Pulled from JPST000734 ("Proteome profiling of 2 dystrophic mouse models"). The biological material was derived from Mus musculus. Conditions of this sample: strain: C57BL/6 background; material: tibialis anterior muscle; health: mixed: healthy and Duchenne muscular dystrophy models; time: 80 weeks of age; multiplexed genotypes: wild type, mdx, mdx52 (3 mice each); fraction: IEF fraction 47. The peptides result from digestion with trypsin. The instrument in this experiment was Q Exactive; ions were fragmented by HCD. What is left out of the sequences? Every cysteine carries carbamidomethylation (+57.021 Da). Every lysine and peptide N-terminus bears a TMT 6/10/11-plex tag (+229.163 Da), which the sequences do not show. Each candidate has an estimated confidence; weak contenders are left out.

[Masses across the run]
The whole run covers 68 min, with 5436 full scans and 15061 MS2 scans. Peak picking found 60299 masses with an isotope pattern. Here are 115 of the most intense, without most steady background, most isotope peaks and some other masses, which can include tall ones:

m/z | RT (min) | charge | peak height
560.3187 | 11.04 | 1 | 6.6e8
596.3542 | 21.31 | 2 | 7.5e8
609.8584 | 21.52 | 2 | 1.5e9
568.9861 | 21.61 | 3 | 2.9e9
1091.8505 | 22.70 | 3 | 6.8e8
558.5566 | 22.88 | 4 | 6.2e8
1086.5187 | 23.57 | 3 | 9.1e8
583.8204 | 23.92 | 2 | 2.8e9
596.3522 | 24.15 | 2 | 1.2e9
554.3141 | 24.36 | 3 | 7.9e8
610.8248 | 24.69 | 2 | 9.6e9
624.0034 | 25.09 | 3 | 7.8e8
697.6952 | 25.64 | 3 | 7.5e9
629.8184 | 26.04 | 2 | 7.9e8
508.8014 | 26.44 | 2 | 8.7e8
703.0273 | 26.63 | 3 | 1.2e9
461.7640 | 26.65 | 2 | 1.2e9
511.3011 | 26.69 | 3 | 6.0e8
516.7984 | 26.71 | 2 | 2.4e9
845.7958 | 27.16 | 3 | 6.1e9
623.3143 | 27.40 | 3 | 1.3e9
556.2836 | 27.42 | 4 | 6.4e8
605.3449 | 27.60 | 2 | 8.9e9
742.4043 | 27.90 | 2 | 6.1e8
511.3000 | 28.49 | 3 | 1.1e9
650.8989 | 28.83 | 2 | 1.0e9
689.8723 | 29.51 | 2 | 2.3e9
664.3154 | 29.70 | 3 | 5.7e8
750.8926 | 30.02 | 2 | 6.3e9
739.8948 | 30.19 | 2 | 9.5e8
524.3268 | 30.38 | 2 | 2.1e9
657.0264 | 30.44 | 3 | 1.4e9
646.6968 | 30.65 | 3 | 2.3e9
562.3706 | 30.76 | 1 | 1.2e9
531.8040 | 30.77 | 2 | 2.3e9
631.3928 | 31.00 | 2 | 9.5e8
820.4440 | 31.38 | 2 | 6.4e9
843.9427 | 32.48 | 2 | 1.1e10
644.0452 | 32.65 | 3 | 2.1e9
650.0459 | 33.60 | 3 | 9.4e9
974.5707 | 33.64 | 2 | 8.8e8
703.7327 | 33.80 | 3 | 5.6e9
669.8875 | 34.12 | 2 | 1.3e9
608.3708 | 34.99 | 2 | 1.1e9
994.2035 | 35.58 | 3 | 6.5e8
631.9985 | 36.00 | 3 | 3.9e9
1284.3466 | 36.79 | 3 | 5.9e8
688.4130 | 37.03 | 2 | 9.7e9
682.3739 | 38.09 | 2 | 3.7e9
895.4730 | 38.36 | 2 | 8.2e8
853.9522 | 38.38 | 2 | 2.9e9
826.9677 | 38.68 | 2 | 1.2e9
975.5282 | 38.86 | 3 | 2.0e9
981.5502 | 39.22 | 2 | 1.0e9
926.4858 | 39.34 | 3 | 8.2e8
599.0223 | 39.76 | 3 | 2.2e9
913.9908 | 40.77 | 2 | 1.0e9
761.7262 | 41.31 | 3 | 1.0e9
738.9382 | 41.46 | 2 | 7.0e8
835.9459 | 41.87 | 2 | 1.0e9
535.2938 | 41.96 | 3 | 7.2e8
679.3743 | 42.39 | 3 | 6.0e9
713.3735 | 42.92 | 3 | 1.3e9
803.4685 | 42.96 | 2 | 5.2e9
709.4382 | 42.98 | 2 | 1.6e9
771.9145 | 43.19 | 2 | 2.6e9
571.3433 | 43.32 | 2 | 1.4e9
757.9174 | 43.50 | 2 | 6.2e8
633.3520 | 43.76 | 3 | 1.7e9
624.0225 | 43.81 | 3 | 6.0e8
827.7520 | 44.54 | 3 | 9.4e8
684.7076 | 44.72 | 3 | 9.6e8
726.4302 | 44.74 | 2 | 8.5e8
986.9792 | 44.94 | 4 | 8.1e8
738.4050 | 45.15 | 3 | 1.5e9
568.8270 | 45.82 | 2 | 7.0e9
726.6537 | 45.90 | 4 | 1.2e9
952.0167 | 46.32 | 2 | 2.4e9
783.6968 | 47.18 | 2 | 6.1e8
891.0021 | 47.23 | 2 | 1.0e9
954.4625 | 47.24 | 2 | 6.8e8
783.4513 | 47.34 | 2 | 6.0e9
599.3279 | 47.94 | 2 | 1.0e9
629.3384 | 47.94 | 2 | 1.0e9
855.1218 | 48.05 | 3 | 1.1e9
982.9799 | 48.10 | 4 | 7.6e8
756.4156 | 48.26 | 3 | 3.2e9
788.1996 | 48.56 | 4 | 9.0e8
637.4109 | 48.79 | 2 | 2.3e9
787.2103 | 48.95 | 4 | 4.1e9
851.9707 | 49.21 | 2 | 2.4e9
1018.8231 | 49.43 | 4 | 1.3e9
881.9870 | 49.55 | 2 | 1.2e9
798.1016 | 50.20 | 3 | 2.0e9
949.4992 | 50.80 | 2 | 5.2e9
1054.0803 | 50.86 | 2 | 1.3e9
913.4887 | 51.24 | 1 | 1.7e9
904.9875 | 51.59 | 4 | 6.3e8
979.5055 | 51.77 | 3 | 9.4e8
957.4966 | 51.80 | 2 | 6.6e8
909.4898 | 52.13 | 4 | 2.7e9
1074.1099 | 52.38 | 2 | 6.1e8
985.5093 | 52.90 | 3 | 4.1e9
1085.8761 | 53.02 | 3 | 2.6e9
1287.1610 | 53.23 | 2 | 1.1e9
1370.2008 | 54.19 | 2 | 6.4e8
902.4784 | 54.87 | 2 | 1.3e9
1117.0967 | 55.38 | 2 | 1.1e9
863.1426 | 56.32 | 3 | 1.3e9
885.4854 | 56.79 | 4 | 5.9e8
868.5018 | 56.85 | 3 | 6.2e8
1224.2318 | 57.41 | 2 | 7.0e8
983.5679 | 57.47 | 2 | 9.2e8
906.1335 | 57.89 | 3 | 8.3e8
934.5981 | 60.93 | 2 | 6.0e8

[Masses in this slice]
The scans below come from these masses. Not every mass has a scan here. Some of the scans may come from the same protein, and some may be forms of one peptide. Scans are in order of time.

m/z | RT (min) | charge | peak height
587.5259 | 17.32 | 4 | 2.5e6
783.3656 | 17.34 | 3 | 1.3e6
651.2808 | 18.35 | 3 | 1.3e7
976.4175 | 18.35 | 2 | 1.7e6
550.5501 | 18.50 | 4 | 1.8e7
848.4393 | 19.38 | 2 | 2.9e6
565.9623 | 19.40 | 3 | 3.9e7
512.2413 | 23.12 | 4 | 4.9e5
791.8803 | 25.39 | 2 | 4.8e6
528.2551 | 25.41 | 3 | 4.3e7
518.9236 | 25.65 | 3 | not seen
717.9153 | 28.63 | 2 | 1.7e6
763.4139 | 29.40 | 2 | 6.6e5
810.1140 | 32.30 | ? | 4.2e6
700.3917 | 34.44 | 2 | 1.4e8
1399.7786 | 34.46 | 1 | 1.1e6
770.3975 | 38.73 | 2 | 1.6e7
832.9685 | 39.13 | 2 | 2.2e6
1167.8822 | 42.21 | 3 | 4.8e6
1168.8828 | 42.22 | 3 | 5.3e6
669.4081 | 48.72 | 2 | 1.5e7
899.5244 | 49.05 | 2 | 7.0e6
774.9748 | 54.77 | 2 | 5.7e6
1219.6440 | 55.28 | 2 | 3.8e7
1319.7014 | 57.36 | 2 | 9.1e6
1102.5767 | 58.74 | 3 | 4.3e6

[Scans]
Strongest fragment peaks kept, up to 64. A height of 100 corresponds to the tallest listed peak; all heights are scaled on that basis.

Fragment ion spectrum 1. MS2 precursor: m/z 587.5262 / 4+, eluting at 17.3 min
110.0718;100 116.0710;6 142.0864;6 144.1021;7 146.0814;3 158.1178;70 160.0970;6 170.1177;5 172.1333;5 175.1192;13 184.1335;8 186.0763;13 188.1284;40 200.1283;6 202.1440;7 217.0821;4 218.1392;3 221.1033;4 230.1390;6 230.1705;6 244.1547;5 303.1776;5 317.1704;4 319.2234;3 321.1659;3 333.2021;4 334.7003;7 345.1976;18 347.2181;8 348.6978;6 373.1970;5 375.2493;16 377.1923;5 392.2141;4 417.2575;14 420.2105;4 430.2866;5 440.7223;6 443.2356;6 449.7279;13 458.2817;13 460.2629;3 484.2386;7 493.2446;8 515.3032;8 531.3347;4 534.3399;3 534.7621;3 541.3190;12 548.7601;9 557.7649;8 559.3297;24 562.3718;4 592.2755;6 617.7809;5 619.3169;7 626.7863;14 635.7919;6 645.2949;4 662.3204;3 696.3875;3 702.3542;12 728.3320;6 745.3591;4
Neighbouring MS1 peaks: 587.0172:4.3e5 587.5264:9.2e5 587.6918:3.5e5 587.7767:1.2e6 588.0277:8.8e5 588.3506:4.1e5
Putative IDs:
1) DLTHSDSESSLHM[Oxidation]SDR[Deamidated]QR	low, 55%
2) DLTHSDSESSLHM[Oxidation]SDRQ[Deamidated]R	very low, 30%
Protein: Stromal interaction molecule 1 (Stim1, P70302)
Annotated peaks, taking the likeliest candidate: 175.1192 (y1+); 303.1776 (y2+); 460.2629 (y3+); 662.3204 (y5+); 345.1976 (b1+); 458.2817 (b2+); 559.3297 (b3+); 696.3875 (b4+); 348.6978 (b4++); 392.2141 (b5++); 449.7279 (b6++); 493.2446 (b7++); 557.7649 (b8++); 443.2356 (y3-NH3+); 645.2949 (y5-NH3+); 745.3591 (y6-CH4SO+); 541.3190 (b3-H2O+); 440.7223 (b6-H2O++); 484.2386 (b7-H2O++); 548.7601 (b8-H2O++); 592.2755 (b9-H2O++); 635.7919 (b10-H2O++); 430.2866 (a2+); 531.3347 (a3+); 217.0821 (internal SE); 110.0718 (imm(H)); 230.1705 (cleaved tag)

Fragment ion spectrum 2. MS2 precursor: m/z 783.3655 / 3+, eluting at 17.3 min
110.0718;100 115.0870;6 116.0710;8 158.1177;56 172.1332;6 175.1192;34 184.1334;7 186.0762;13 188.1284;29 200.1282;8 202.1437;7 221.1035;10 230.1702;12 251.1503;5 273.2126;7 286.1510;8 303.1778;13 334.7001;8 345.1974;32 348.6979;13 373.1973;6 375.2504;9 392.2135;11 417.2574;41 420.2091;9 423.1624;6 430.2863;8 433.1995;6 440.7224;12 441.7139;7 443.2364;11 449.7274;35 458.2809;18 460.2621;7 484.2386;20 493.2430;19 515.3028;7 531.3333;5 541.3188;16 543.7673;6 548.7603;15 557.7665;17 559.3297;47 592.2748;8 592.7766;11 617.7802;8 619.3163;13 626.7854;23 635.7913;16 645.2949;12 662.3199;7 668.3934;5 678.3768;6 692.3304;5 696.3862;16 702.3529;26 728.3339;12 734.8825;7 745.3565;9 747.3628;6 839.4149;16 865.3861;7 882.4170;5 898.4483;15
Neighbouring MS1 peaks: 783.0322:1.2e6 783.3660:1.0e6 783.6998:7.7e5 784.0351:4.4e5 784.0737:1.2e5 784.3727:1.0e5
Putative IDs:
1) DLTHSDSESSLHM[Oxidation]SDRQ[Deamidated]R isolated at M+1	fairly high, 90%
Protein: Stromal interaction molecule 1 (Stim1, P70302)
Annotated peaks: 175.1192 (y1+); 460.2621 (y3+); 662.3199 (y5+); 345.1974 (b1+); 458.2809 (b2+); 559.3297 (b3+); 696.3862 (b4+); 348.6979 (b4++); 392.2135 (b5++); 898.4483 (b6+); 449.7274 (b6++); 493.2430 (b7++); 557.7665 (b8++); 286.1510 (y2-H2O+); 443.2364 (y3-NH3+); 645.2949 (y5-NH3+); 745.3565 (y6-CH4SO+); 882.4170 (y7-CH4SO+); 541.3188 (b3-H2O+); 678.3768 (b4-H2O+); 440.7224 (b6-H2O++); 484.2386 (b7-H2O++); 548.7603 (b8-H2O++); 592.2748 (b9-H2O++); 635.7913 (b10-H2O++); 692.3304 (b11-H2O++); 430.2863 (a2+); 531.3333 (a3+); 668.3934 (a4+); 251.1503 (internal LH); 110.0718 (imm(H)); 230.1702 (cleaved tag); 592.7766 (b9-H2O++ isotope)

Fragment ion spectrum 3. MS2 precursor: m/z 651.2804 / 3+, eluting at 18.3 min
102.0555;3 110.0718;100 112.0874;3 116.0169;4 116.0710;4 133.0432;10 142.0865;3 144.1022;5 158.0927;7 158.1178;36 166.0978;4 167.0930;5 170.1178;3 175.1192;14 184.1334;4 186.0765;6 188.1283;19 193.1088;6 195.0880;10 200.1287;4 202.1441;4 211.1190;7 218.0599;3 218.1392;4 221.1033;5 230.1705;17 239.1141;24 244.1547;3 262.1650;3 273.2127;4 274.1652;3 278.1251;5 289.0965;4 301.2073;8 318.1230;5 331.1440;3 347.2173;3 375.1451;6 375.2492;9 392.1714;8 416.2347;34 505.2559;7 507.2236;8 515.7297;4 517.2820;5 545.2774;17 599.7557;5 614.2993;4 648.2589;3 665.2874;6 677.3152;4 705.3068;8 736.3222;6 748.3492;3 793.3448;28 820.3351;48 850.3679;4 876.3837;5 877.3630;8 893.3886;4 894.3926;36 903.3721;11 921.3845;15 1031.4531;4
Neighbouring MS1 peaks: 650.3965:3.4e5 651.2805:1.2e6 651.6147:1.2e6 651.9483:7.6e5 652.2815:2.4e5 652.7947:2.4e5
Putative IDs:
1) ADECDTHTGACLGCR	high, 99%
Protein: Laminin subunit beta-2 (Lamb2, Q61292)
Annotated peaks: 175.1192 (y1+); 392.1714 (y3+); 505.2559 (y4+); 665.2874 (y5+); 736.3222 (y6+); 793.3448 (y7+); 894.3926 (y8+); 1031.4531 (y9+); 301.2073 (b1+); 416.2347 (b2+); 545.2774 (b3+); 705.3068 (b4+); 820.3351 (b5+); 921.3845 (b6+); 158.0927 (y1-NH3+); 318.1230 (y2-NH3+); 375.1451 (y3-NH3+); 648.2589 (y5-NH3+); 876.3837 (y8-H2O+); 877.3630 (y8-NH3+); 507.2236 (y9-H2O++); 903.3721 (b6-H2O+); 599.7557 (b9-H2O++); 273.2127 (a1+); 517.2820 (a3+); 677.3152 (a4+); 893.3886 (a6+); 211.1190 (internal TH-CO); 218.0599 (internal GC); 221.1033 (internal TH-H2O); 239.1141 (internal TH); 289.0965 (internal GAC); 331.1440 (internal CLG); 102.0555 (imm(E)); 110.0718 (imm(H)); 112.0874 (imm(R-NH3)); 133.0432 (imm(C(cam))); 230.1705 (cleaved tag)

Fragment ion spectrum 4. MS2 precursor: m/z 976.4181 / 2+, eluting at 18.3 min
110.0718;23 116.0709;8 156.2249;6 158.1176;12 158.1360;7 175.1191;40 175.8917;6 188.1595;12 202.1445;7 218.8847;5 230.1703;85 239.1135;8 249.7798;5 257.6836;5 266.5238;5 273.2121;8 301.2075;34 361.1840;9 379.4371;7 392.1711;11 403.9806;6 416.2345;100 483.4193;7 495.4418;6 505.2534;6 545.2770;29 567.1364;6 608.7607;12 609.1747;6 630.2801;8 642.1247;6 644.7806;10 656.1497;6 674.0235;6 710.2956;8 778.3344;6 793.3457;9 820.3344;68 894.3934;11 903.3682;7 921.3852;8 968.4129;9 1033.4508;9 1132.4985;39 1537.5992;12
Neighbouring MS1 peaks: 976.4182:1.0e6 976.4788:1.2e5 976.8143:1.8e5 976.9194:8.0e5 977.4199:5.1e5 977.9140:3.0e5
The same neutral mass as scan 3, at another charge and at about the same time. Shared peaks include that scan's b3+, b5+, b6+, y1+, y3+, y4+, y7+ and y8+.
Putative IDs:
1) ADECDTHTGACLGCR	high, 99%
Protein: Laminin subunit beta-2 (Lamb2, Q61292)
Annotated peaks: 175.1191 (y1+); 392.1711 (y3+); 505.2534 (y4+); 793.3457 (y7+); 894.3934 (y8+); 1132.4985 (y10+); 301.2075 (b1+); 416.2345 (b2+); 545.2770 (b3+); 820.3344 (b5+); 921.3852 (b6+); 608.7607 (b9++); 903.3682 (b6-H2O+); 273.2121 (a1+); 239.1135 (internal TH); 110.0718 (imm(H)); 230.1703 (cleaved tag)

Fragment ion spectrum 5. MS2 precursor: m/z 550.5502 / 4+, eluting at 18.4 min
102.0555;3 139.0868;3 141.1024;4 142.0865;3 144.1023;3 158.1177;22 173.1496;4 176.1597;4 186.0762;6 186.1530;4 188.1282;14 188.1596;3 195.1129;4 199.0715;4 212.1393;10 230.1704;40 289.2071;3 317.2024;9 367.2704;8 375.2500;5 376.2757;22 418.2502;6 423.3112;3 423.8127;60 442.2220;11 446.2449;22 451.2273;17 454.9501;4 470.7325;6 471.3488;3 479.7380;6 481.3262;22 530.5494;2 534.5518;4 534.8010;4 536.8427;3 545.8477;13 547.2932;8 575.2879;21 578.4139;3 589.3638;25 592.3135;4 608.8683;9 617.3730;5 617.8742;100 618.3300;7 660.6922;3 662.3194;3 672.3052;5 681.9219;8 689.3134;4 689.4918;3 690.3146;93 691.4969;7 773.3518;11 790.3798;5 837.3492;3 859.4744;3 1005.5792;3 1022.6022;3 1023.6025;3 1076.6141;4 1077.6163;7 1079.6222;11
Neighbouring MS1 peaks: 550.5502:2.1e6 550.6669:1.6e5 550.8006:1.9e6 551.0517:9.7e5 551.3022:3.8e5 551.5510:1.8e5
Putative IDs: not identified

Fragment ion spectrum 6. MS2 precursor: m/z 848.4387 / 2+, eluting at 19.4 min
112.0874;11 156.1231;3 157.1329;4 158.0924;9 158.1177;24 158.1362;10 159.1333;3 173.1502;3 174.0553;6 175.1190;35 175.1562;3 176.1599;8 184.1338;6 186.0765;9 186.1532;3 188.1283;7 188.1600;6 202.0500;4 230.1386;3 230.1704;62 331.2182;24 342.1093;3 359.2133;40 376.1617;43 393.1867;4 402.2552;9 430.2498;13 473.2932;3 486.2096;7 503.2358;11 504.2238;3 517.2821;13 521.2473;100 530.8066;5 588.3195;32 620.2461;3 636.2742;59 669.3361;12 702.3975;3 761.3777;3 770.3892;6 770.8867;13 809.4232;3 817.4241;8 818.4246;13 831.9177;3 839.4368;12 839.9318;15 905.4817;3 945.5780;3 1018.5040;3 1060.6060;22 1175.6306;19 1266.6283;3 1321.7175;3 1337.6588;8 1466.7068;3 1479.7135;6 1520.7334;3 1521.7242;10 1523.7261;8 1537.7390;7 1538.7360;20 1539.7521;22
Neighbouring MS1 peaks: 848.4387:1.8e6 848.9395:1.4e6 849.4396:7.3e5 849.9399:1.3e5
Putative IDs:
1) EASAKDDQW[Dioxidation]R	fairly high, 90%
Protein: Myomesin-1 (Myom1, Q62234)
Annotated peaks: 175.1190 (y1+); 393.1867 (y2+); 521.2473 (y3+); 636.2742 (y4+); 1266.6283 (y8+); 1337.6588 (y9+); 669.3361 (y9++); 359.2133 (b1+); 430.2498 (b2+); 517.2821 (b3+); 588.3195 (b4+); 945.5780 (b5+); 473.2932 (b5++); 1060.6060 (b6+); 530.8066 (b6++); 1175.6306 (b7+); 761.3777 (b9++); 158.0924 (y1-NH3+); 376.1617 (y2-NH3+); 503.2358 (y3-H2O+); 504.2238 (y3-NH3+); 331.2182 (a1+); 402.2552 (a2+); 839.4368 (precursor-H2O++); 839.9318 (precursor-NH3++); 112.0874 (imm(R-NH3)); 230.1704 (cleaved tag)

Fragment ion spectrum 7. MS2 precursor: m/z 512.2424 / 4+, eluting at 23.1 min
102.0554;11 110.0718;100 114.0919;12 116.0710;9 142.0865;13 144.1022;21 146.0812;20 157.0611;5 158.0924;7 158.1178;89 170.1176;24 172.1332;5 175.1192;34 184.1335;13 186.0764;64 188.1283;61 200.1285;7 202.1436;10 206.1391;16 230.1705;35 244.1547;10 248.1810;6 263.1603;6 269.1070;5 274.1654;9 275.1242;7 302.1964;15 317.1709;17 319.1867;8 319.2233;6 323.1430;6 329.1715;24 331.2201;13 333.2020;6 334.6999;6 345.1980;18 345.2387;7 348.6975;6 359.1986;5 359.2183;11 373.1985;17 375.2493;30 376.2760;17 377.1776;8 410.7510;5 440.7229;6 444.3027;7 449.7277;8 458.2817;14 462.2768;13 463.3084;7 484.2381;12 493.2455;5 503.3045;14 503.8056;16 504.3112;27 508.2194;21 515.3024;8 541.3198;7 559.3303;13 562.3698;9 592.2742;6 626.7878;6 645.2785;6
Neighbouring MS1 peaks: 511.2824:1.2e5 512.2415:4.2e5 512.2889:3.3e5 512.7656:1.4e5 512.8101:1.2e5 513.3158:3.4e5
Putative IDs:
1) DLTHSDSESSLHMSDR	high, 99%
Protein: Stromal interaction molecule 1 (Stim1, P70302)
Annotated peaks: 175.1192 (y1+); 377.1776 (y3+); 508.2194 (y4+); 645.2785 (y5+); 323.1430 (y5++); 345.1980 (b1+); 458.2817 (b2+); 559.3303 (b3+); 348.6975 (b4++); 449.7277 (b6++); 493.2455 (b7++); 158.0924 (y1-NH3+); 541.3198 (b3-H2O+); 440.7229 (b6-H2O++); 484.2381 (b7-H2O++); 592.2742 (b9-H2O++); 102.0554 (imm(E)); 110.0718 (imm(H)); 230.1705 (cleaved tag)

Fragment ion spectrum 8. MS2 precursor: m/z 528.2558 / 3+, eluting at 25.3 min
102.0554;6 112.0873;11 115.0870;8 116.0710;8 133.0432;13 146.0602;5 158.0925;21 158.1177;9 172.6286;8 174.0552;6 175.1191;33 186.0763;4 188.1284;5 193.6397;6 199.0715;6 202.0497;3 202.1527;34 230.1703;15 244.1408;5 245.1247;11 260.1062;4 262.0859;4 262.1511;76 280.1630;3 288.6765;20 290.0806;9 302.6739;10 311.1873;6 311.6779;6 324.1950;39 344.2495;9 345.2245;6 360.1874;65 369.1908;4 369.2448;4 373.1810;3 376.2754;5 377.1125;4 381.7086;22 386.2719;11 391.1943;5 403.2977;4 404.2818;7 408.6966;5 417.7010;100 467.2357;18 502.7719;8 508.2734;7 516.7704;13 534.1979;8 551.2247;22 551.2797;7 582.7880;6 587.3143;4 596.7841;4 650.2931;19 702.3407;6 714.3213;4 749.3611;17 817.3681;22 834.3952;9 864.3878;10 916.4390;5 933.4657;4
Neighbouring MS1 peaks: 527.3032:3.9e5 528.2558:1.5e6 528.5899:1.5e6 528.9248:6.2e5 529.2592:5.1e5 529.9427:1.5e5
Putative IDs:
1) RW[Dioxidation]DDVVCESR	fairly high, 90%
Protein: Laminin subunit beta-2 (Lamb2, Q61292)
Annotated peaks: 175.1191 (y1+); 262.1511 (y2+); 391.1943 (y3+); 551.2247 (y4+); 650.2931 (y5+); 749.3611 (y6+); 864.3878 (y7+); 386.2719 (b1+); 193.6397 (b1++); 302.6739 (b2++); 360.1874 (b3++); 834.3952 (b4+); 417.7010 (b4++); 933.4657 (b5+); 467.2357 (b5++); 516.7704 (b6++); 596.7841 (b7++); 158.0925 (y1-NH3+); 244.1408 (y2-H2O+); 245.1247 (y2-NH3+); 373.1810 (y3-H2O+); 534.1979 (y4-NH3+); 587.3143 (b2-NH3+); 702.3407 (b3-NH3+); 817.3681 (b4-NH3+); 408.6966 (b4-H2O++); 916.4390 (b5-NH3+); 260.1062 (internal VC); 262.0859 (internal CE-CO); 290.0806 (internal CE); 377.1125 (internal CES); 102.0554 (imm(E)); 112.0873 (imm(R-NH3)); 133.0432 (imm(C(cam))); 230.1703 (cleaved tag)

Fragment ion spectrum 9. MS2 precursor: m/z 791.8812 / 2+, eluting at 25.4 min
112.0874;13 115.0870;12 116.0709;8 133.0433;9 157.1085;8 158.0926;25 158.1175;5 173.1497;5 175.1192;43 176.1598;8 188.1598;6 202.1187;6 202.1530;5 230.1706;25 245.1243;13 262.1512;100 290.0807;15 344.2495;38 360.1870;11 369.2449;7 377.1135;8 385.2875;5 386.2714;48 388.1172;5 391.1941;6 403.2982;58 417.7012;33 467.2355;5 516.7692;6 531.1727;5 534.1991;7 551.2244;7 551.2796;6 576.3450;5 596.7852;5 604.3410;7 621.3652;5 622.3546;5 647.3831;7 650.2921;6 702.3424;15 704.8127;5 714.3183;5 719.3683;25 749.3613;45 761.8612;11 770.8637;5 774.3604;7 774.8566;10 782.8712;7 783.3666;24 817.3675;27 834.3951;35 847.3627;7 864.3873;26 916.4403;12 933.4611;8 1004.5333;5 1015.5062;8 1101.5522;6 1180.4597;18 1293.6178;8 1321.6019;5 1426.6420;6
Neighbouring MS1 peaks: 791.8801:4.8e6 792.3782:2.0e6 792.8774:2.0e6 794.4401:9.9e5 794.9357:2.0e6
The same neutral mass as scan 8, in a different charge state and at about the same time. Recurring here: that scan's b7++, y1+, y2+, y3+, y4+, y5+, y6+ and y7+.
Putative IDs:
1) RW[Dioxidation]DDVVCESR	fairly high, 90%
Protein: Laminin subunit beta-2 (Lamb2, Q61292)
Annotated peaks: 175.1192 (y1+); 262.1512 (y2+); 391.1941 (y3+); 551.2244 (y4+); 650.2921 (y5+); 749.3613 (y6+); 864.3873 (y7+); 386.2714 (b1+); 604.3410 (b2+); 719.3683 (b3+); 834.3951 (b4+); 933.4611 (b5+); 467.2355 (b5++); 516.7692 (b6++); 596.7852 (b7++); 1321.6019 (b8+); 157.1085 (y1-H2O+); 158.0926 (y1-NH3+); 245.1243 (y2-NH3+); 534.1991 (y4-NH3+); 847.3627 (y7-NH3+); 1180.4597 (y9-NH3+); 702.3424 (b3-NH3+); 817.3675 (b4-NH3+); 916.4403 (b5-NH3+); 1015.5062 (b6-NH3+); 576.3450 (a2+); 1293.6178 (a8+); 782.8712 (precursor-H2O++); 783.3666 (precursor-NH3++); 290.0807 (internal CE); 377.1135 (internal CES); 112.0874 (imm(R-NH3)); 133.0433 (imm(C(cam))); 230.1706 (cleaved tag)

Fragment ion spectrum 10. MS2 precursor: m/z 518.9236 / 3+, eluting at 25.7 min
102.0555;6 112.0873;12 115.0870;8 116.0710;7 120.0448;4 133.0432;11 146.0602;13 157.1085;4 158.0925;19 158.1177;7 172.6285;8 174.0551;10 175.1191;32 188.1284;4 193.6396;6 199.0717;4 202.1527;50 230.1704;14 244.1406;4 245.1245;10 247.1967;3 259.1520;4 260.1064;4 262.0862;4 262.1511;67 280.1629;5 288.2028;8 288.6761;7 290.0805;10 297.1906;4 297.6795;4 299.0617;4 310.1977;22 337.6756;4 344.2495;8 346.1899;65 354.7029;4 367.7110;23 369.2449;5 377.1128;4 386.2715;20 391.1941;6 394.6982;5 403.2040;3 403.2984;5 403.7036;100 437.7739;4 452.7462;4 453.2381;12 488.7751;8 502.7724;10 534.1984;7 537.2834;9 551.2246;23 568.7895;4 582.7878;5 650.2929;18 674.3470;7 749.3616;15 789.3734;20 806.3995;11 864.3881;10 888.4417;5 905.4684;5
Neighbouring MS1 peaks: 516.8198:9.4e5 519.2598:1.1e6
Compared with scan 8, this peptide measures about 28.00 Da lighter. Recurring here: scan 8's b1++, y1+, y2+, y3+, y4+, y5+, y6+ and y7+. Moved by the same mass, divided by the ion's charge: that scan's b2++ to 288.6761, b3++ to 346.1899, b4+ to 806.3995, b4++ to 403.7036, b5+ to 905.4684.
Putative IDs:
1) RW[Trp->Kynurenin]DDVVCESR	fairly high, 90%
Protein: Laminin subunit beta-2 (Lamb2, Q61292)
Annotated peaks: 175.1191 (y1+); 262.1511 (y2+); 391.1941 (y3+); 551.2246 (y4+); 650.2929 (y5+); 749.3616 (y6+); 864.3881 (y7+); 386.2715 (b1+); 193.6396 (b1++); 288.6761 (b2++); 346.1899 (b3++); 806.3995 (b4+); 403.7036 (b4++); 905.4684 (b5+); 453.2381 (b5++); 502.7724 (b6++); 582.7878 (b7++); 157.1085 (y1-H2O+); 158.0925 (y1-NH3+); 244.1406 (y2-H2O+); 245.1245 (y2-NH3+); 534.1984 (y4-NH3+); 280.1629 (b2-NH3++); 674.3470 (b3-NH3+); 337.6756 (b3-NH3++); 789.3734 (b4-NH3+); 394.6982 (b4-H2O++); 888.4417 (b5-NH3+); 260.1064 (internal VC); 262.0862 (internal CE-CO); 290.0805 (internal CE); 377.1128 (internal CES); 102.0555 (imm(E)); 112.0873 (imm(R-NH3)); 133.0432 (imm(C(cam))); 230.1704 (cleaved tag)

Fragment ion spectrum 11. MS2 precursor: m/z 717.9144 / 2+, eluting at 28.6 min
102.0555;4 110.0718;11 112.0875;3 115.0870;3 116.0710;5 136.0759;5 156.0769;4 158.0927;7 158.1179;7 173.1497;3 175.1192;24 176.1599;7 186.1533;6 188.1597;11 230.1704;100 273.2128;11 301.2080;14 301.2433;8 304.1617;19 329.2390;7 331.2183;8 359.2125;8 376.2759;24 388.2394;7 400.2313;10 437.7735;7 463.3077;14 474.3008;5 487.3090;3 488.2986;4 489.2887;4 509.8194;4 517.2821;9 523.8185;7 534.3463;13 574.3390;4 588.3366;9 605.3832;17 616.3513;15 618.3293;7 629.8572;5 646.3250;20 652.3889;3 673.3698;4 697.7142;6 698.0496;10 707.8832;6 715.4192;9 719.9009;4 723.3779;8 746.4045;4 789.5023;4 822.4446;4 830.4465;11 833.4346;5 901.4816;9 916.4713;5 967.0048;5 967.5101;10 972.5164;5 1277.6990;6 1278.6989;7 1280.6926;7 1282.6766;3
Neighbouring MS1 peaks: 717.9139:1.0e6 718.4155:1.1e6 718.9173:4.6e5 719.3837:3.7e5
Putative IDs:
1) ASEEAIAASK	high, 99%
Protein: Myomesin-1 (Myom1, Q62234)
Annotated peaks: 376.2759 (y1+); 463.3077 (y2+); 534.3463 (y3+); 605.3832 (y4+); 789.5023 (y6+); 301.2080 (b1+); 388.2394 (b2+); 517.2821 (b3+); 646.3250 (b4+); 830.4465 (b6+); 901.4816 (b7+); 972.5164 (b8+); 273.2128 (a1+); 489.2887 (a3+); 618.3293 (a4+); 102.0555 (imm(E)); 230.1704 (cleaved tag)

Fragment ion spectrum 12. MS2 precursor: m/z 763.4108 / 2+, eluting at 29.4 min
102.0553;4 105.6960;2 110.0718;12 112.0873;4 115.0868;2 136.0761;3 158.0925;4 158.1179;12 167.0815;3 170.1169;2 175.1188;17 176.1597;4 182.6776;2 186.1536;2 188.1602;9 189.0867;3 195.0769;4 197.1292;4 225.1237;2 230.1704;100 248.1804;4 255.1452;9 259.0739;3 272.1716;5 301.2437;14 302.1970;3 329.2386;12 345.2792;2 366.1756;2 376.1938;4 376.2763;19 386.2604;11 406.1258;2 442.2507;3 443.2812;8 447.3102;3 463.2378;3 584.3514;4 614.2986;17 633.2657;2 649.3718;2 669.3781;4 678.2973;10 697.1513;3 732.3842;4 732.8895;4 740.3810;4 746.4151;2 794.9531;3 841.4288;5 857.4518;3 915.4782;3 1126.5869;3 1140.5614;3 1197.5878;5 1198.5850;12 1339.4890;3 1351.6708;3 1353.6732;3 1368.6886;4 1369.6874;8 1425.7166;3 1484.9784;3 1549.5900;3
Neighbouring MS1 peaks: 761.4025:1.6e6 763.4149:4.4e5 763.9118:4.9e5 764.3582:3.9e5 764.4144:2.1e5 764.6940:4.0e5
Putative IDs:
1) VGGPEGSEALQPR	high, 99%
Protein: Nucleolar protein 3 (Nol3, Q9D1X0)
Annotated peaks: 175.1188 (y1+); 272.1716 (y2+); 584.3514 (y5+); 857.4518 (y8+); 1140.5614 (y11+); 1197.5878 (y12+); 329.2386 (b1+); 386.2604 (b2+); 443.2812 (b3+); 669.3781 (b5+); 1126.5869 (b10+); 158.0925 (y1-NH3+); 255.1452 (y2-NH3+); 301.2437 (a1+); 102.0553 (imm(E)); 112.0873 (imm(R-NH3)); 230.1704 (cleaved tag)

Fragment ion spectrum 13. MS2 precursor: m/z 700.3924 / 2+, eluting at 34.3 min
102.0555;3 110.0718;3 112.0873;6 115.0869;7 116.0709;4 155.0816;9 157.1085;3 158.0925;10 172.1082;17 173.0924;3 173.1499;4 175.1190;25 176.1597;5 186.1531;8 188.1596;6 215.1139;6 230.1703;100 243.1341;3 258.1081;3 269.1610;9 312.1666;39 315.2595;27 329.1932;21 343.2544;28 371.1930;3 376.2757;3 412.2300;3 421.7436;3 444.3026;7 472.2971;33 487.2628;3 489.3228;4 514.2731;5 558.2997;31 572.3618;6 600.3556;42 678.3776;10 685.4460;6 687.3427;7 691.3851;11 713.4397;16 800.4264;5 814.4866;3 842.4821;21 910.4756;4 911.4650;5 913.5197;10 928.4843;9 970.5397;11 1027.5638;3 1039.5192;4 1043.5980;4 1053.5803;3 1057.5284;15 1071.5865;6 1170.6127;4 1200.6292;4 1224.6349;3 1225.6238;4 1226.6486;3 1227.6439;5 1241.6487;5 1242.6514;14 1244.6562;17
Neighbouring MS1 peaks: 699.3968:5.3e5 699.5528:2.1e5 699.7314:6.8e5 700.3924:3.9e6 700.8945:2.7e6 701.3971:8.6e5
Putative IDs:
1) IEQIEAGTPGR	high, 99%
Protein: Thioredoxin reductase 1, cytoplasmic (Txnrd1, Q9JMH6)
Annotated peaks: 175.1190 (y1+); 329.1932 (y3+); 487.2628 (y5+); 558.2997 (y6+); 687.3427 (y7+); 800.4264 (y8+); 928.4843 (y9+); 1057.5284 (y10+); 343.2544 (b1+); 472.2971 (b2+); 600.3556 (b3+); 713.4397 (b4+); 842.4821 (b5+); 913.5197 (b6+); 970.5397 (b7+); 1071.5865 (b8+); 157.1085 (y1-H2O+); 158.0925 (y1-NH3+); 215.1139 (y2-NH3+); 312.1666 (y3-NH3+); 412.2300 (y4-H2O+); 910.4756 (y9-H2O+); 911.4650 (y9-NH3+); 1039.5192 (y10-H2O+); 1053.5803 (b8-H2O+); 315.2595 (a1+); 444.3026 (a2+); 572.3618 (a3+); 685.4460 (a4+); 814.4866 (a5+); 1043.5980 (a8+); 691.3851 (precursor-H2O++); 155.0816 (internal PG); 243.1341 (internal IE); 258.1081 (internal EQ); 371.1930 (internal EQI); 102.0555 (imm(E)); 112.0873 (imm(R-NH3)); 230.1703 (cleaved tag)

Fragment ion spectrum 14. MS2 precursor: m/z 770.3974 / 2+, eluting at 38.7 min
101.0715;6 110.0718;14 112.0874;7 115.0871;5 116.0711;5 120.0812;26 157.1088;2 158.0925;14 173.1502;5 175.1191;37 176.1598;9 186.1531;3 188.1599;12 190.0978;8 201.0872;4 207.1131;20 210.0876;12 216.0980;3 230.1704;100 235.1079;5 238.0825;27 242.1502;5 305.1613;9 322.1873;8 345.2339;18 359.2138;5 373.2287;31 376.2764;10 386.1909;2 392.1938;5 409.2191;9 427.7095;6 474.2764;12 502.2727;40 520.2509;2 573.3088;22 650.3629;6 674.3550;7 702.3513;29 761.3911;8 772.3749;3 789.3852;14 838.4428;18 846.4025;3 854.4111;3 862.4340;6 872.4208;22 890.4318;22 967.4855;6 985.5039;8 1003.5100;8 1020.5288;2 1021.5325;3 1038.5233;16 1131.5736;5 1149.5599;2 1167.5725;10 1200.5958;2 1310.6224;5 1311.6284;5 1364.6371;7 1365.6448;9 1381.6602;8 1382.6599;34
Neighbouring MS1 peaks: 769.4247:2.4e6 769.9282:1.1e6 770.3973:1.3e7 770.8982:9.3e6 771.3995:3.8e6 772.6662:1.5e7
Putative IDs:
1) E[Methyl]EAESTLQSFR	fairly high, 90%
Protein: Vimentin (Vim, P20152)
Annotated peaks: 175.1191 (y1+); 322.1873 (y2+); 409.2191 (y3+); 650.3629 (y5+); 838.4428 (y7+); 967.4855 (y8+); 1038.5233 (y9+); 1167.5725 (y10+); 373.2287 (b1+); 502.2727 (b2+); 573.3088 (b3+); 702.3513 (b4+); 789.3852 (b5+); 890.4318 (b6+); 1003.5100 (b7+); 1131.5736 (b8+); 157.1088 (y1-H2O+); 158.0925 (y1-NH3+); 305.1613 (y2-NH3+); 392.1938 (y3-NH3+); 520.2509 (y4-NH3+); 1149.5599 (y10-H2O+); 872.4208 (b6-H2O+); 985.5039 (b7-H2O+); 1200.5958 (b9-H2O+); 345.2339 (a1+); 474.2764 (a2+); 674.3550 (a4+); 862.4340 (a6+); 761.3911 (precursor-H2O++); 201.0872 (internal EA); 207.1131 (internal SF-CO); 216.0980 (internal QS); 235.1079 (internal SF); 242.1502 (internal LQ); 101.0715 (imm(Q)); 112.0874 (imm(R-NH3)); 120.0812 (imm(F)); 230.1704 (cleaved tag)

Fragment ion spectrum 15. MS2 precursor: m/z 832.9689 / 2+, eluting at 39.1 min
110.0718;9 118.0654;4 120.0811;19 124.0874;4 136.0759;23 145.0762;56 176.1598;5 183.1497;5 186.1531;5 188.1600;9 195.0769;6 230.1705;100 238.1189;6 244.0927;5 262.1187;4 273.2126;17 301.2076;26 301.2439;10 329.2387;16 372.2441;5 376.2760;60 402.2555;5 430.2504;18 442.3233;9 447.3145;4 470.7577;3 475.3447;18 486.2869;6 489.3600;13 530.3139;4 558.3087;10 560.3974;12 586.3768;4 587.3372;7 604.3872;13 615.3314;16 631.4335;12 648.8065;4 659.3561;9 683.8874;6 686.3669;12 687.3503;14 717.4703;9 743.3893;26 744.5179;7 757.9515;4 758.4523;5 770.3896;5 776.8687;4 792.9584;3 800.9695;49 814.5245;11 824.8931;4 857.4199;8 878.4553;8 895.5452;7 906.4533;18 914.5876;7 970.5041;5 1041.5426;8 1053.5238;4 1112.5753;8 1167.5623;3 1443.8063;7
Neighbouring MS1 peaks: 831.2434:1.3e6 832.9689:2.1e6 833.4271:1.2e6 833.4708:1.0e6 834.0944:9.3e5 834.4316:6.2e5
Putative IDs:
1) AEQEM[Oxidation]SLAALK	high, 99%
Protein: mRNA-decapping enzyme 1A (Dcp1a, Q91YD3)
Annotated peaks: 376.2760 (y1+); 489.3600 (y2+); 560.3974 (y3+); 631.4335 (y4+); 744.5179 (y5+); 301.2076 (b1+); 430.2504 (b2+); 558.3087 (b3+); 687.3503 (b4+); 814.5245 (y6-NH3+); 914.5876 (y7-CH4SO+); 770.3896 (b5-CH4SO+); 857.4199 (b6-CH4SO+); 970.5041 (b7-CH4SO+); 1041.5426 (b8-CH4SO+); 1112.5753 (b9-CH4SO+); 273.2126 (a1+); 402.2555 (a2+); 530.3139 (a3+); 659.3561 (a4+); 800.9695 (precursor-CH4SO++); 230.1705 (cleaved tag)

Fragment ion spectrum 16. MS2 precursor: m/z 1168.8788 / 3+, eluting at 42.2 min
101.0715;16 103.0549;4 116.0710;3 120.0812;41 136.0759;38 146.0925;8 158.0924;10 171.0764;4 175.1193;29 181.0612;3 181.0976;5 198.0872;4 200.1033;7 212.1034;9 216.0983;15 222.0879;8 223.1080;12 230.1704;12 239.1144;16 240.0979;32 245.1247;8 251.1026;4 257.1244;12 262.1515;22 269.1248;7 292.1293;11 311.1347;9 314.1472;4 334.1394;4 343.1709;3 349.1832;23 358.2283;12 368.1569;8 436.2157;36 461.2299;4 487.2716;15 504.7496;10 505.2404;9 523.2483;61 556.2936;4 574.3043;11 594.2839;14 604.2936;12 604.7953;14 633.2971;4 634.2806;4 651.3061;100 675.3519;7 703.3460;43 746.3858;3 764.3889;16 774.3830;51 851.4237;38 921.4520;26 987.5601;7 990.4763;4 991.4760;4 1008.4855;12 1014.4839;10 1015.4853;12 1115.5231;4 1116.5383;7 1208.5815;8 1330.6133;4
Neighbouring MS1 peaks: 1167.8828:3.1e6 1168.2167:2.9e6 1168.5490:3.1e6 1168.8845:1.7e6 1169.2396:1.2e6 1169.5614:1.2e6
Putative IDs:
1) QESEAFSQASATSYQQQASQTYSLGASSSSR isolated at M+3	very low, 30%
2) QESEAFSQASATSYQ[Deamidated]QQASQTYSLGASSSSR isolated at M+2	very low, 20%
3) QESEAFSQASATSYQQ[Deamidated]QASQTYSLGASSSSR isolated at M+2	very low, 20%
4) QESEAFSQASATSYQQQ[Deamidated]ASQTYSLGASSSSR isolated at M+2	very low, 15%
5) other	very low, 15%
Protein: Myomesin-1 (Myom1, Q62234)
Annotated peaks, taking the likeliest candidate: 175.1193 (y1+); 262.1515 (y2+); 349.1832 (y3+); 436.2157 (y4+); 523.2483 (y5+); 594.2839 (y6+); 651.3061 (y7+); 764.3889 (y8+); 851.4237 (y9+); 1014.4839 (y10+); 1115.5231 (y11+); 1330.6133 (y13+); 358.2283 (b1+); 487.2716 (b2+); 574.3043 (b3+); 703.3460 (b4+); 774.3830 (b5+); 921.4520 (b6+); 1008.4855 (b7+); 158.0924 (y1-NH3+); 245.1247 (y2-NH3+); 505.2404 (y5-H2O+); 633.2971 (y7-H2O+); 634.2806 (y7-NH3+); 746.3858 (y8-H2O+); 556.2936 (b3-H2O+); 990.4763 (b7-H2O+); 675.3519 (a4+); 198.0872 (internal SQ-H2O); 200.1033 (internal QA); 216.0983 (internal SQ); 223.1080 (internal SY-CO); 251.1026 (internal SY); 257.1244 (internal QQ); 292.1293 (internal YQ); 101.0715 (imm(Q)); 120.0812 (imm(F)); 136.0759 (imm(Y)); 230.1704 (cleaved tag); 991.4760 (b7-H2O+ isotope); 1015.4853 (y10+ isotope)

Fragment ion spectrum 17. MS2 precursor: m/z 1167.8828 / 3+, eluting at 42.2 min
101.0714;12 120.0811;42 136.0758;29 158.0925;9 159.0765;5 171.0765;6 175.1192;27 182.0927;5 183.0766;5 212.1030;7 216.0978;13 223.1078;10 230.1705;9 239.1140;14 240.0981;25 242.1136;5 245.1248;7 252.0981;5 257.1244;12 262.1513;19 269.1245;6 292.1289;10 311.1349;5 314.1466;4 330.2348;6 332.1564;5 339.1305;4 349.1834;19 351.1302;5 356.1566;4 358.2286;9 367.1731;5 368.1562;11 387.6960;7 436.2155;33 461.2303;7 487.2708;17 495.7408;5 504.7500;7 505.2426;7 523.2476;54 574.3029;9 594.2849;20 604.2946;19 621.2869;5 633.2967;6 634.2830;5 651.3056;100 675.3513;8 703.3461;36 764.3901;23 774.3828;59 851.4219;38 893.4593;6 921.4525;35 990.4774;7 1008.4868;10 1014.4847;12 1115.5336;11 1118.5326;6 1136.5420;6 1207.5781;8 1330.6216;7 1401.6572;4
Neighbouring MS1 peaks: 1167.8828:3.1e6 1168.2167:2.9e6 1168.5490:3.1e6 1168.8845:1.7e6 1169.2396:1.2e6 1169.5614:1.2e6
Putative IDs:
1) QESEAFSQASATSYQQQASQTYSLGASSSSR	high, 99%
Protein: Myomesin-1 (Myom1, Q62234)
Annotated peaks: 175.1192 (y1+); 262.1513 (y2+); 349.1834 (y3+); 436.2155 (y4+); 523.2476 (y5+); 594.2849 (y6+); 651.3056 (y7+); 764.3901 (y8+); 851.4219 (y9+); 1014.4847 (y10+); 1115.5336 (y11+); 1330.6216 (y13+); 1401.6572 (y14+); 358.2286 (b1+); 487.2708 (b2+); 574.3029 (b3+); 703.3461 (b4+); 774.3828 (b5+); 921.4525 (b6+); 1008.4868 (b7+); 1136.5420 (b8+); 1207.5781 (b9+); 158.0925 (y1-NH3+); 245.1248 (y2-NH3+); 332.1564 (y3-NH3+); 633.2967 (y7-H2O+); 634.2830 (y7-NH3+); 990.4774 (b7-H2O+); 1118.5326 (b8-H2O+); 330.2348 (a1+); 675.3513 (a4+); 893.4593 (a6+); 159.0765 (internal AS); 216.0978 (internal SQ); 257.1244 (internal QQ); 292.1289 (internal YQ); 101.0714 (imm(Q)); 120.0811 (imm(F)); 136.0758 (imm(Y)); 230.1705 (cleaved tag)

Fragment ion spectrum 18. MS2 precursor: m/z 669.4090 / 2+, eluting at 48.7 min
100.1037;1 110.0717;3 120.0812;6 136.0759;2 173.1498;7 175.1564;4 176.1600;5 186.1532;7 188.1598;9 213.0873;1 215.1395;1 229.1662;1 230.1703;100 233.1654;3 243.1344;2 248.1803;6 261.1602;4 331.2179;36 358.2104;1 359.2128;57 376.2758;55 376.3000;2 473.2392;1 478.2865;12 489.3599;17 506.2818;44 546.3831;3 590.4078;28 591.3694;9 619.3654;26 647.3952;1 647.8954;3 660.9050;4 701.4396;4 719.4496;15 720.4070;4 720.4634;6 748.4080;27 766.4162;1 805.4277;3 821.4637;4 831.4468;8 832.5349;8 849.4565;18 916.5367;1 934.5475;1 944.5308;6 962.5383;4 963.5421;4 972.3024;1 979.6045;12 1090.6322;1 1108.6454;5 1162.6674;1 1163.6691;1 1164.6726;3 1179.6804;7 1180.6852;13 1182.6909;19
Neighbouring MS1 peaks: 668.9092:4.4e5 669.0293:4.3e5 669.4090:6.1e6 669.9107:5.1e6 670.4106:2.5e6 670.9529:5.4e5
Putative IDs: unidentified

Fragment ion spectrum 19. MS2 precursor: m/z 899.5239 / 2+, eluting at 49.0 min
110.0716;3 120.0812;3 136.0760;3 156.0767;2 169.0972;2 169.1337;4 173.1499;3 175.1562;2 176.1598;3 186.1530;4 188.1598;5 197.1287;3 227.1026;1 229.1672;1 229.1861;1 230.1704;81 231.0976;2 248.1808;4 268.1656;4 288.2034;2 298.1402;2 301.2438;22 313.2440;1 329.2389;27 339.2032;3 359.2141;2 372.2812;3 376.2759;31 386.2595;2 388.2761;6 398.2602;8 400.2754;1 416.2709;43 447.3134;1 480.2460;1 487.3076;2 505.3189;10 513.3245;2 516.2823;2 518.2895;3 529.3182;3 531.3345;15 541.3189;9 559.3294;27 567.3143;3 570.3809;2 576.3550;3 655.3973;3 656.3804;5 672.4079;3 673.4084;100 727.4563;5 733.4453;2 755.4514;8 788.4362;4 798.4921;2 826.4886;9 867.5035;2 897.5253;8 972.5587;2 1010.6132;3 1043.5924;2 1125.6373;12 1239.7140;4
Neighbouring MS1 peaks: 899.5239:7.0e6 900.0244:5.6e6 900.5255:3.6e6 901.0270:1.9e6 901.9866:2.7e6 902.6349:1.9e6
Putative IDs:
1) VSE[Methyl]PVAALDPAEK	fairly high, 90%
Protein: Myomesin-1 (Myom1, Q62234)
Annotated peaks: 376.2759 (y1+); 505.3189 (y2+); 576.3550 (y3+); 673.4084 (y4+); 788.4362 (y5+); 972.5587 (y7+); 1043.5924 (y8+); 1239.7140 (y10+); 329.2389 (b1+); 416.2709 (b2+); 559.3294 (b3+); 656.3804 (b4+); 755.4514 (b5+); 826.4886 (b6+); 897.5253 (b7+); 1010.6132 (b8+); 1125.6373 (b9+); 487.3076 (y2-H2O+); 655.3973 (y4-H2O+); 398.2602 (b2-H2O+); 541.3189 (b3-H2O+); 301.2438 (a1+); 388.2761 (a2+); 531.3345 (a3+); 727.4563 (a5+); 798.4921 (a6+); 169.0972 (internal PA); 169.1337 (internal PV-CO); 197.1287 (internal PV); 231.0976 (internal SE[Methyl]); 268.1656 (internal PVA); 298.1402 (internal PAE); 339.2032 (internal PVAA); 567.3143 (internal PVAALD); 230.1704 (cleaved tag)

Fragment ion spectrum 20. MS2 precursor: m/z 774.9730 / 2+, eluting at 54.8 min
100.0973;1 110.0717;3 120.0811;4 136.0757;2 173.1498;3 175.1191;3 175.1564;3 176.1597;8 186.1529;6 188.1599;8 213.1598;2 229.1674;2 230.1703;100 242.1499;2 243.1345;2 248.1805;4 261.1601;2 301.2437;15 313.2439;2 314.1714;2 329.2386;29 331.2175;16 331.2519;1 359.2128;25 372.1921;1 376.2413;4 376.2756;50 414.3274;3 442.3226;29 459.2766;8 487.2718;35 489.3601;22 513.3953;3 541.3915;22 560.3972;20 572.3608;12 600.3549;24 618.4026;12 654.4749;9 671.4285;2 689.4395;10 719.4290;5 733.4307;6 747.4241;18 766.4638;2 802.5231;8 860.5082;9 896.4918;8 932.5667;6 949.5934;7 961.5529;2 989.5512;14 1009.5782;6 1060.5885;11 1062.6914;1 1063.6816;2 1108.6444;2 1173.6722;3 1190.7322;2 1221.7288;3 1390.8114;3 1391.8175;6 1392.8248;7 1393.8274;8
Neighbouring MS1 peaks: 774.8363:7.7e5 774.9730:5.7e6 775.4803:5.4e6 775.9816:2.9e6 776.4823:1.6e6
Putative IDs:
1) EQLFLEALK	high, 99%
Protein: IgG receptor FcRn large subunit p51 (Fcgrt, Q61559)
Annotated peaks: 376.2756 (y1+); 489.3601 (y2+); 560.3972 (y3+); 689.4395 (y4+); 802.5231 (y5+); 949.5934 (y6+); 1190.7322 (y8+); 359.2128 (b1+); 487.2718 (b2+); 600.3549 (b3+); 747.4241 (b4+); 860.5082 (b5+); 989.5512 (b6+); 1060.5885 (b7+); 1173.6722 (b8+); 671.4285 (y4-H2O+); 932.5667 (y6-NH3+); 331.2175 (a1+); 459.2766 (a2+); 572.3608 (a3+); 719.4290 (a4+); 961.5529 (a6+); 766.4638 (precursor-NH3++); 242.1499 (internal QL); 243.1345 (internal LE); 261.1601 (internal LF); 314.1714 (internal LEA); 120.0811 (imm(F)); 230.1703 (cleaved tag)

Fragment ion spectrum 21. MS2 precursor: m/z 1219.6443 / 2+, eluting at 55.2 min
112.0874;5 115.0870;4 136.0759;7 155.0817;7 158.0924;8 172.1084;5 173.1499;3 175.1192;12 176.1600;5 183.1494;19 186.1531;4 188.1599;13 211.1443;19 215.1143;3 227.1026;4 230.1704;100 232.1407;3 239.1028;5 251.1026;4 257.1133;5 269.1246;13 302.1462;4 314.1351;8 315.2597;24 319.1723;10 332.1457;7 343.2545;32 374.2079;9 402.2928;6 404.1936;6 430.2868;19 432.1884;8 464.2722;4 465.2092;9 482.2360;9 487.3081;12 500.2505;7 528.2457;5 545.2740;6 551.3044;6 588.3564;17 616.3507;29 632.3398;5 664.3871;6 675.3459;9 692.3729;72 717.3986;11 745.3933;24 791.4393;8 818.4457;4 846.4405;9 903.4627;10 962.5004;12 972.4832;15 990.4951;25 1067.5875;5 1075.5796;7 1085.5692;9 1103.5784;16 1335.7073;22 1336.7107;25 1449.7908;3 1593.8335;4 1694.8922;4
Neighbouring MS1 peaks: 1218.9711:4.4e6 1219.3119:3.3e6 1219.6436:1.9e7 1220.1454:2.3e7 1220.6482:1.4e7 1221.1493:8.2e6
Putative IDs:
1) LSGEETGSLPGNYLVPIYSGR	high, 99%
Protein: Myomesin-1 (Myom1, Q62234)
Annotated peaks: 175.1192 (y1+); 232.1407 (y2+); 319.1723 (y3+); 482.2360 (y4+); 692.3729 (y6+); 791.4393 (y7+); 1067.5875 (y9+); 1335.7073 (y12+); 343.2545 (b1+); 430.2868 (b2+); 487.3081 (b3+); 616.3507 (b4+); 745.3933 (b5+); 846.4405 (b6+); 903.4627 (b7+); 990.4951 (b8+); 1103.5784 (b9+); 158.0924 (y1-NH3+); 215.1143 (y2-NH3+); 302.1462 (y3-NH3+); 465.2092 (y4-NH3+); 675.3459 (y6-NH3+); 972.4832 (b8-H2O+); 1085.5692 (b9-H2O+); 315.2597 (a1+); 402.2928 (a2+); 588.3564 (a4+); 717.3986 (a5+); 818.4457 (a6+); 962.5004 (a8+); 1075.5796 (a9+); 155.0817 (internal PG); 183.1494 (internal LP-CO); 211.1443 (internal LP); 251.1026 (internal YS); 269.1246 (internal PGN); 374.2079 (internal PIY); 432.1884 (internal PGNY); 545.2740 (internal PGNYL); 112.0874 (imm(R-NH3)); 136.0759 (imm(Y)); 230.1704 (cleaved tag); 1336.7107 (y12+ isotope)

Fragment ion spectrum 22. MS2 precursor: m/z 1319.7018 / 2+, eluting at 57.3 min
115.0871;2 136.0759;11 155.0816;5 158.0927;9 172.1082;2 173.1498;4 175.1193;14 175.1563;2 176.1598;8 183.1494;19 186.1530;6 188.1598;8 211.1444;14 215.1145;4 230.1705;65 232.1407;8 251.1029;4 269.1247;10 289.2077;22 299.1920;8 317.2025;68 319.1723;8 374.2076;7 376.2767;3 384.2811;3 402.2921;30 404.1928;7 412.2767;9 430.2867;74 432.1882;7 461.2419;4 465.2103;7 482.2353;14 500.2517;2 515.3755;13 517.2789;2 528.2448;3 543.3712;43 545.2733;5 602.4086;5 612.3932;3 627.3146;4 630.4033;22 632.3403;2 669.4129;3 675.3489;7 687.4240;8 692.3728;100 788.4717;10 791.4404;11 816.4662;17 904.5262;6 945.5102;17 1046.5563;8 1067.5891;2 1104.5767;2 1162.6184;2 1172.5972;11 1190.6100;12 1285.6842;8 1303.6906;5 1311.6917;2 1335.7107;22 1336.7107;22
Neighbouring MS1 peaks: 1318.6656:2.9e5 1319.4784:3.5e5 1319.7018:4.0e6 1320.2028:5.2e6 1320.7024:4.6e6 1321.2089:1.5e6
Compared with scan 21, this peptide measures about 200.12 Da heavier. Recurring here: scan 21's y1+, y2+, y3+, y4+, y6+, y7+, y9+ and y12+. Shifted by that mass: that scan's b1+ to 543.3712 (b3+ here), b2+ to 630.4033 (b4+ here), b3+ to 687.4240 (b5+ here), b4+ to 816.4662 (b6+ here), b5+ to 945.5102 (b7+ here).
Putative IDs:
1) SLLSGEETGSLPGNYLVPIYSGR	high, 99%
Protein: Myomesin-1 (Myom1, Q62234)
Annotated peaks: 175.1193 (y1+); 232.1407 (y2+); 319.1723 (y3+); 482.2353 (y4+); 692.3728 (y6+); 791.4404 (y7+); 904.5262 (y8+); 1067.5891 (y9+); 1335.7107 (y12+); 317.2025 (b1+); 430.2867 (b2+); 543.3712 (b3+); 630.4033 (b4+); 687.4240 (b5+); 816.4662 (b6+); 945.5102 (b7+); 1046.5563 (b8+); 1190.6100 (b10+); 1303.6906 (b11+); 158.0927 (y1-NH3+); 215.1145 (y2-NH3+); 465.2103 (y4-NH3+); 675.3489 (y6-NH3+); 412.2767 (b2-H2O+); 612.3932 (b4-H2O+); 669.4129 (b5-H2O+); 1172.5972 (b10-H2O+); 1285.6842 (b11-H2O+); 289.2077 (a1+); 402.2921 (a2+); 515.3755 (a3+); 602.4086 (a4+); 788.4717 (a6+); 1162.6184 (a10+); 155.0816 (internal PG); 183.1494 (internal LP-CO); 211.1444 (internal LP); 251.1029 (internal YS); 269.1247 (internal PGN); 374.2076 (internal PIY); 432.1882 (internal PGNY); 461.2419 (internal PIYS); 545.2733 (internal PGNYL); 136.0759 (imm(Y)); 230.1705 (cleaved tag); 1336.7107 (y12+ isotope)

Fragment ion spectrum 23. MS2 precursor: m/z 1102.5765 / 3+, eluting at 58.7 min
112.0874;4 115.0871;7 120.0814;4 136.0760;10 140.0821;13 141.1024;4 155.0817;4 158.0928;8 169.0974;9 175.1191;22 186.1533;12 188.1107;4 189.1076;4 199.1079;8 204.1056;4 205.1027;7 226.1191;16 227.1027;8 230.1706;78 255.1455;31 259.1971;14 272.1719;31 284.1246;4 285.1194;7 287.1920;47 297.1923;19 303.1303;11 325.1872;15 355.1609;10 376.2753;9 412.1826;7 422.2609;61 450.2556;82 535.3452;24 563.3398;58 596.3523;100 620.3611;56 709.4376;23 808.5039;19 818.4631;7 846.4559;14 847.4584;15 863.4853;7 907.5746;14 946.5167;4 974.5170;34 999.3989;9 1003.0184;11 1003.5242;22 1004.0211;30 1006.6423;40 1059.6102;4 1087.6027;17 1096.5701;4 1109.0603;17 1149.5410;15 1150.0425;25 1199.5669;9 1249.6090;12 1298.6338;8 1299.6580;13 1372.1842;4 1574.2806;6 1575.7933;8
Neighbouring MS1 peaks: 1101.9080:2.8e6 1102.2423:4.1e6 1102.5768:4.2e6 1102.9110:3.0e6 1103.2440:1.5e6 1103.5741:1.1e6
Putative IDs:
1) GYLGPEQLPDCLKGCDVVVIPAGVPR plus a calcium ion in place of two protons (+37.947 Da), site not determined	fairly high, 90%
Protein: Malate dehydrogenase, mitochondrial (Mdh2, P08249)
Annotated peaks: 175.1191 (y1+); 272.1719 (y2+); 596.3523 (y6+); 709.4376 (y7+); 808.5039 (y8+); 907.5746 (y9+); 1006.6423 (y10+); 1004.0211 (y16++); 1372.1842 (y23++); 287.1920 (b1+); 450.2556 (b2+); 563.3398 (b3+); 620.3611 (b4+); 846.4559 (b6+); 974.5170 (b7+); 1087.6027 (b8+); 1249.6090 (b18++); 158.0928 (y1-NH3+); 255.1455 (y2-NH3+); 259.1971 (a1+); 422.2609 (a2+); 535.3452 (a3+); 818.4631 (a6+); 946.5167 (a7+); 1059.6102 (a8+); 1096.5701 (precursor-H2O+++); 141.1024 (internal PA-CO); 155.0817 (internal GP); 169.0974 (internal PA); 199.1079 (internal PE-CO); 226.1191 (internal PAG); 227.1027 (internal PE); 284.1246 (internal GPE); 325.1872 (internal PAGV); 355.1609 (internal PEQ); 412.1826 (internal GPEQ); 112.0874 (imm(R-NH3)); 136.0760 (imm(Y)); 230.1706 (cleaved tag); 847.4584 (b6+ isotope)

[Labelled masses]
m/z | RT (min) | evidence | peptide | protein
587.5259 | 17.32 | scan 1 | DLTHSDSESSLHM[Oxidation]SDR[Deamidated]QR (site uncertain) | Stim1
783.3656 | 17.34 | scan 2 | DLTHSDSESSLHM[Oxidation]SDRQ[Deamidated]R isolated at M+1 | Stim1
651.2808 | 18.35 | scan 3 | ADECDTHTGACLGCR | Lamb2
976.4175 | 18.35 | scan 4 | ADECDTHTGACLGCR | Lamb2
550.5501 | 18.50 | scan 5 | unlabelled | -
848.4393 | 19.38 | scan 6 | EASAKDDQW[Dioxidation]R | Myom1
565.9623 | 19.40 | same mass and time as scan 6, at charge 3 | EASAKDDQW[Dioxidation]R | Myom1
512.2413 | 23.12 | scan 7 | DLTHSDSESSLHMSDR | Stim1
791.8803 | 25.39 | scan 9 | RW[Dioxidation]DDVVCESR | Lamb2
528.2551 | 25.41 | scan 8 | RW[Dioxidation]DDVVCESR | Lamb2
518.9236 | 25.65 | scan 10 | RW[Trp->Kynurenin]DDVVCESR | Lamb2
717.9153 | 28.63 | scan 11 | ASEEAIAASK | Myom1
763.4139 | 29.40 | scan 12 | VGGPEGSEALQPR | Nol3
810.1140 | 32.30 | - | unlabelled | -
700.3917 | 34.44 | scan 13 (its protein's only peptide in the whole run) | IEQIEAGTPGR | Txnrd1 (rests on one peptide)
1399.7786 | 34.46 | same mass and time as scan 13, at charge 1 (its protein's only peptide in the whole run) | IEQIEAGTPGR | Txnrd1 (rests on one peptide)
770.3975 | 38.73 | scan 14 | E[Methyl]EAESTLQSFR | Vim
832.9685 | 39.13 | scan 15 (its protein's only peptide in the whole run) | AEQEM[Oxidation]SLAALK | Dcp1a (rests on one peptide)
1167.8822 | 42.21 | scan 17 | QESEAFSQASATSYQQQASQTYSLGASSSSR | Myom1
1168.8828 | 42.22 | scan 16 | QESEAFSQASATSYQQQASQTYSLGASSSSR isolated at M+3 (uncertain) | Myom1
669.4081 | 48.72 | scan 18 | unlabelled | -
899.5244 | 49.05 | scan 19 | VSE[Methyl]PVAALDPAEK | Myom1
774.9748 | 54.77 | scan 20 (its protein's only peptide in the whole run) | EQLFLEALK | Fcgrt (rests on one peptide)
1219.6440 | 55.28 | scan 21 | LSGEETGSLPGNYLVPIYSGR | Myom1
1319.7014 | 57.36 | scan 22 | SLLSGEETGSLPGNYLVPIYSGR | Myom1
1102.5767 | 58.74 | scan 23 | GYLGPEQLPDCLKGCDVVVIPAGVPR with a calcium ion in place of two protons (+37.947 Da) (unlocalised) | Mdh2

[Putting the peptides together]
- Scans 1, 2 and 7: 2 peptides of Stromal interaction molecule 1 (Stim1, P70302). These scans cover residues 515-532 of its 685 residues.
- Scans 3, 4, 8, 9 and 10: 2 peptides of Laminin subunit beta-2 (Lamb2, Q61292). These scans cover residues 199-208 and 884-898 of its 1799 residues.
- Scans 6, 11, 16, 17, 19, 21 and 22: 6 peptides of Myomesin-1 (Myom1, Q62234). These scans cover residues 56-86, 133-155, 184-193, 578-590 and 1061-1070 of its 1667 residues.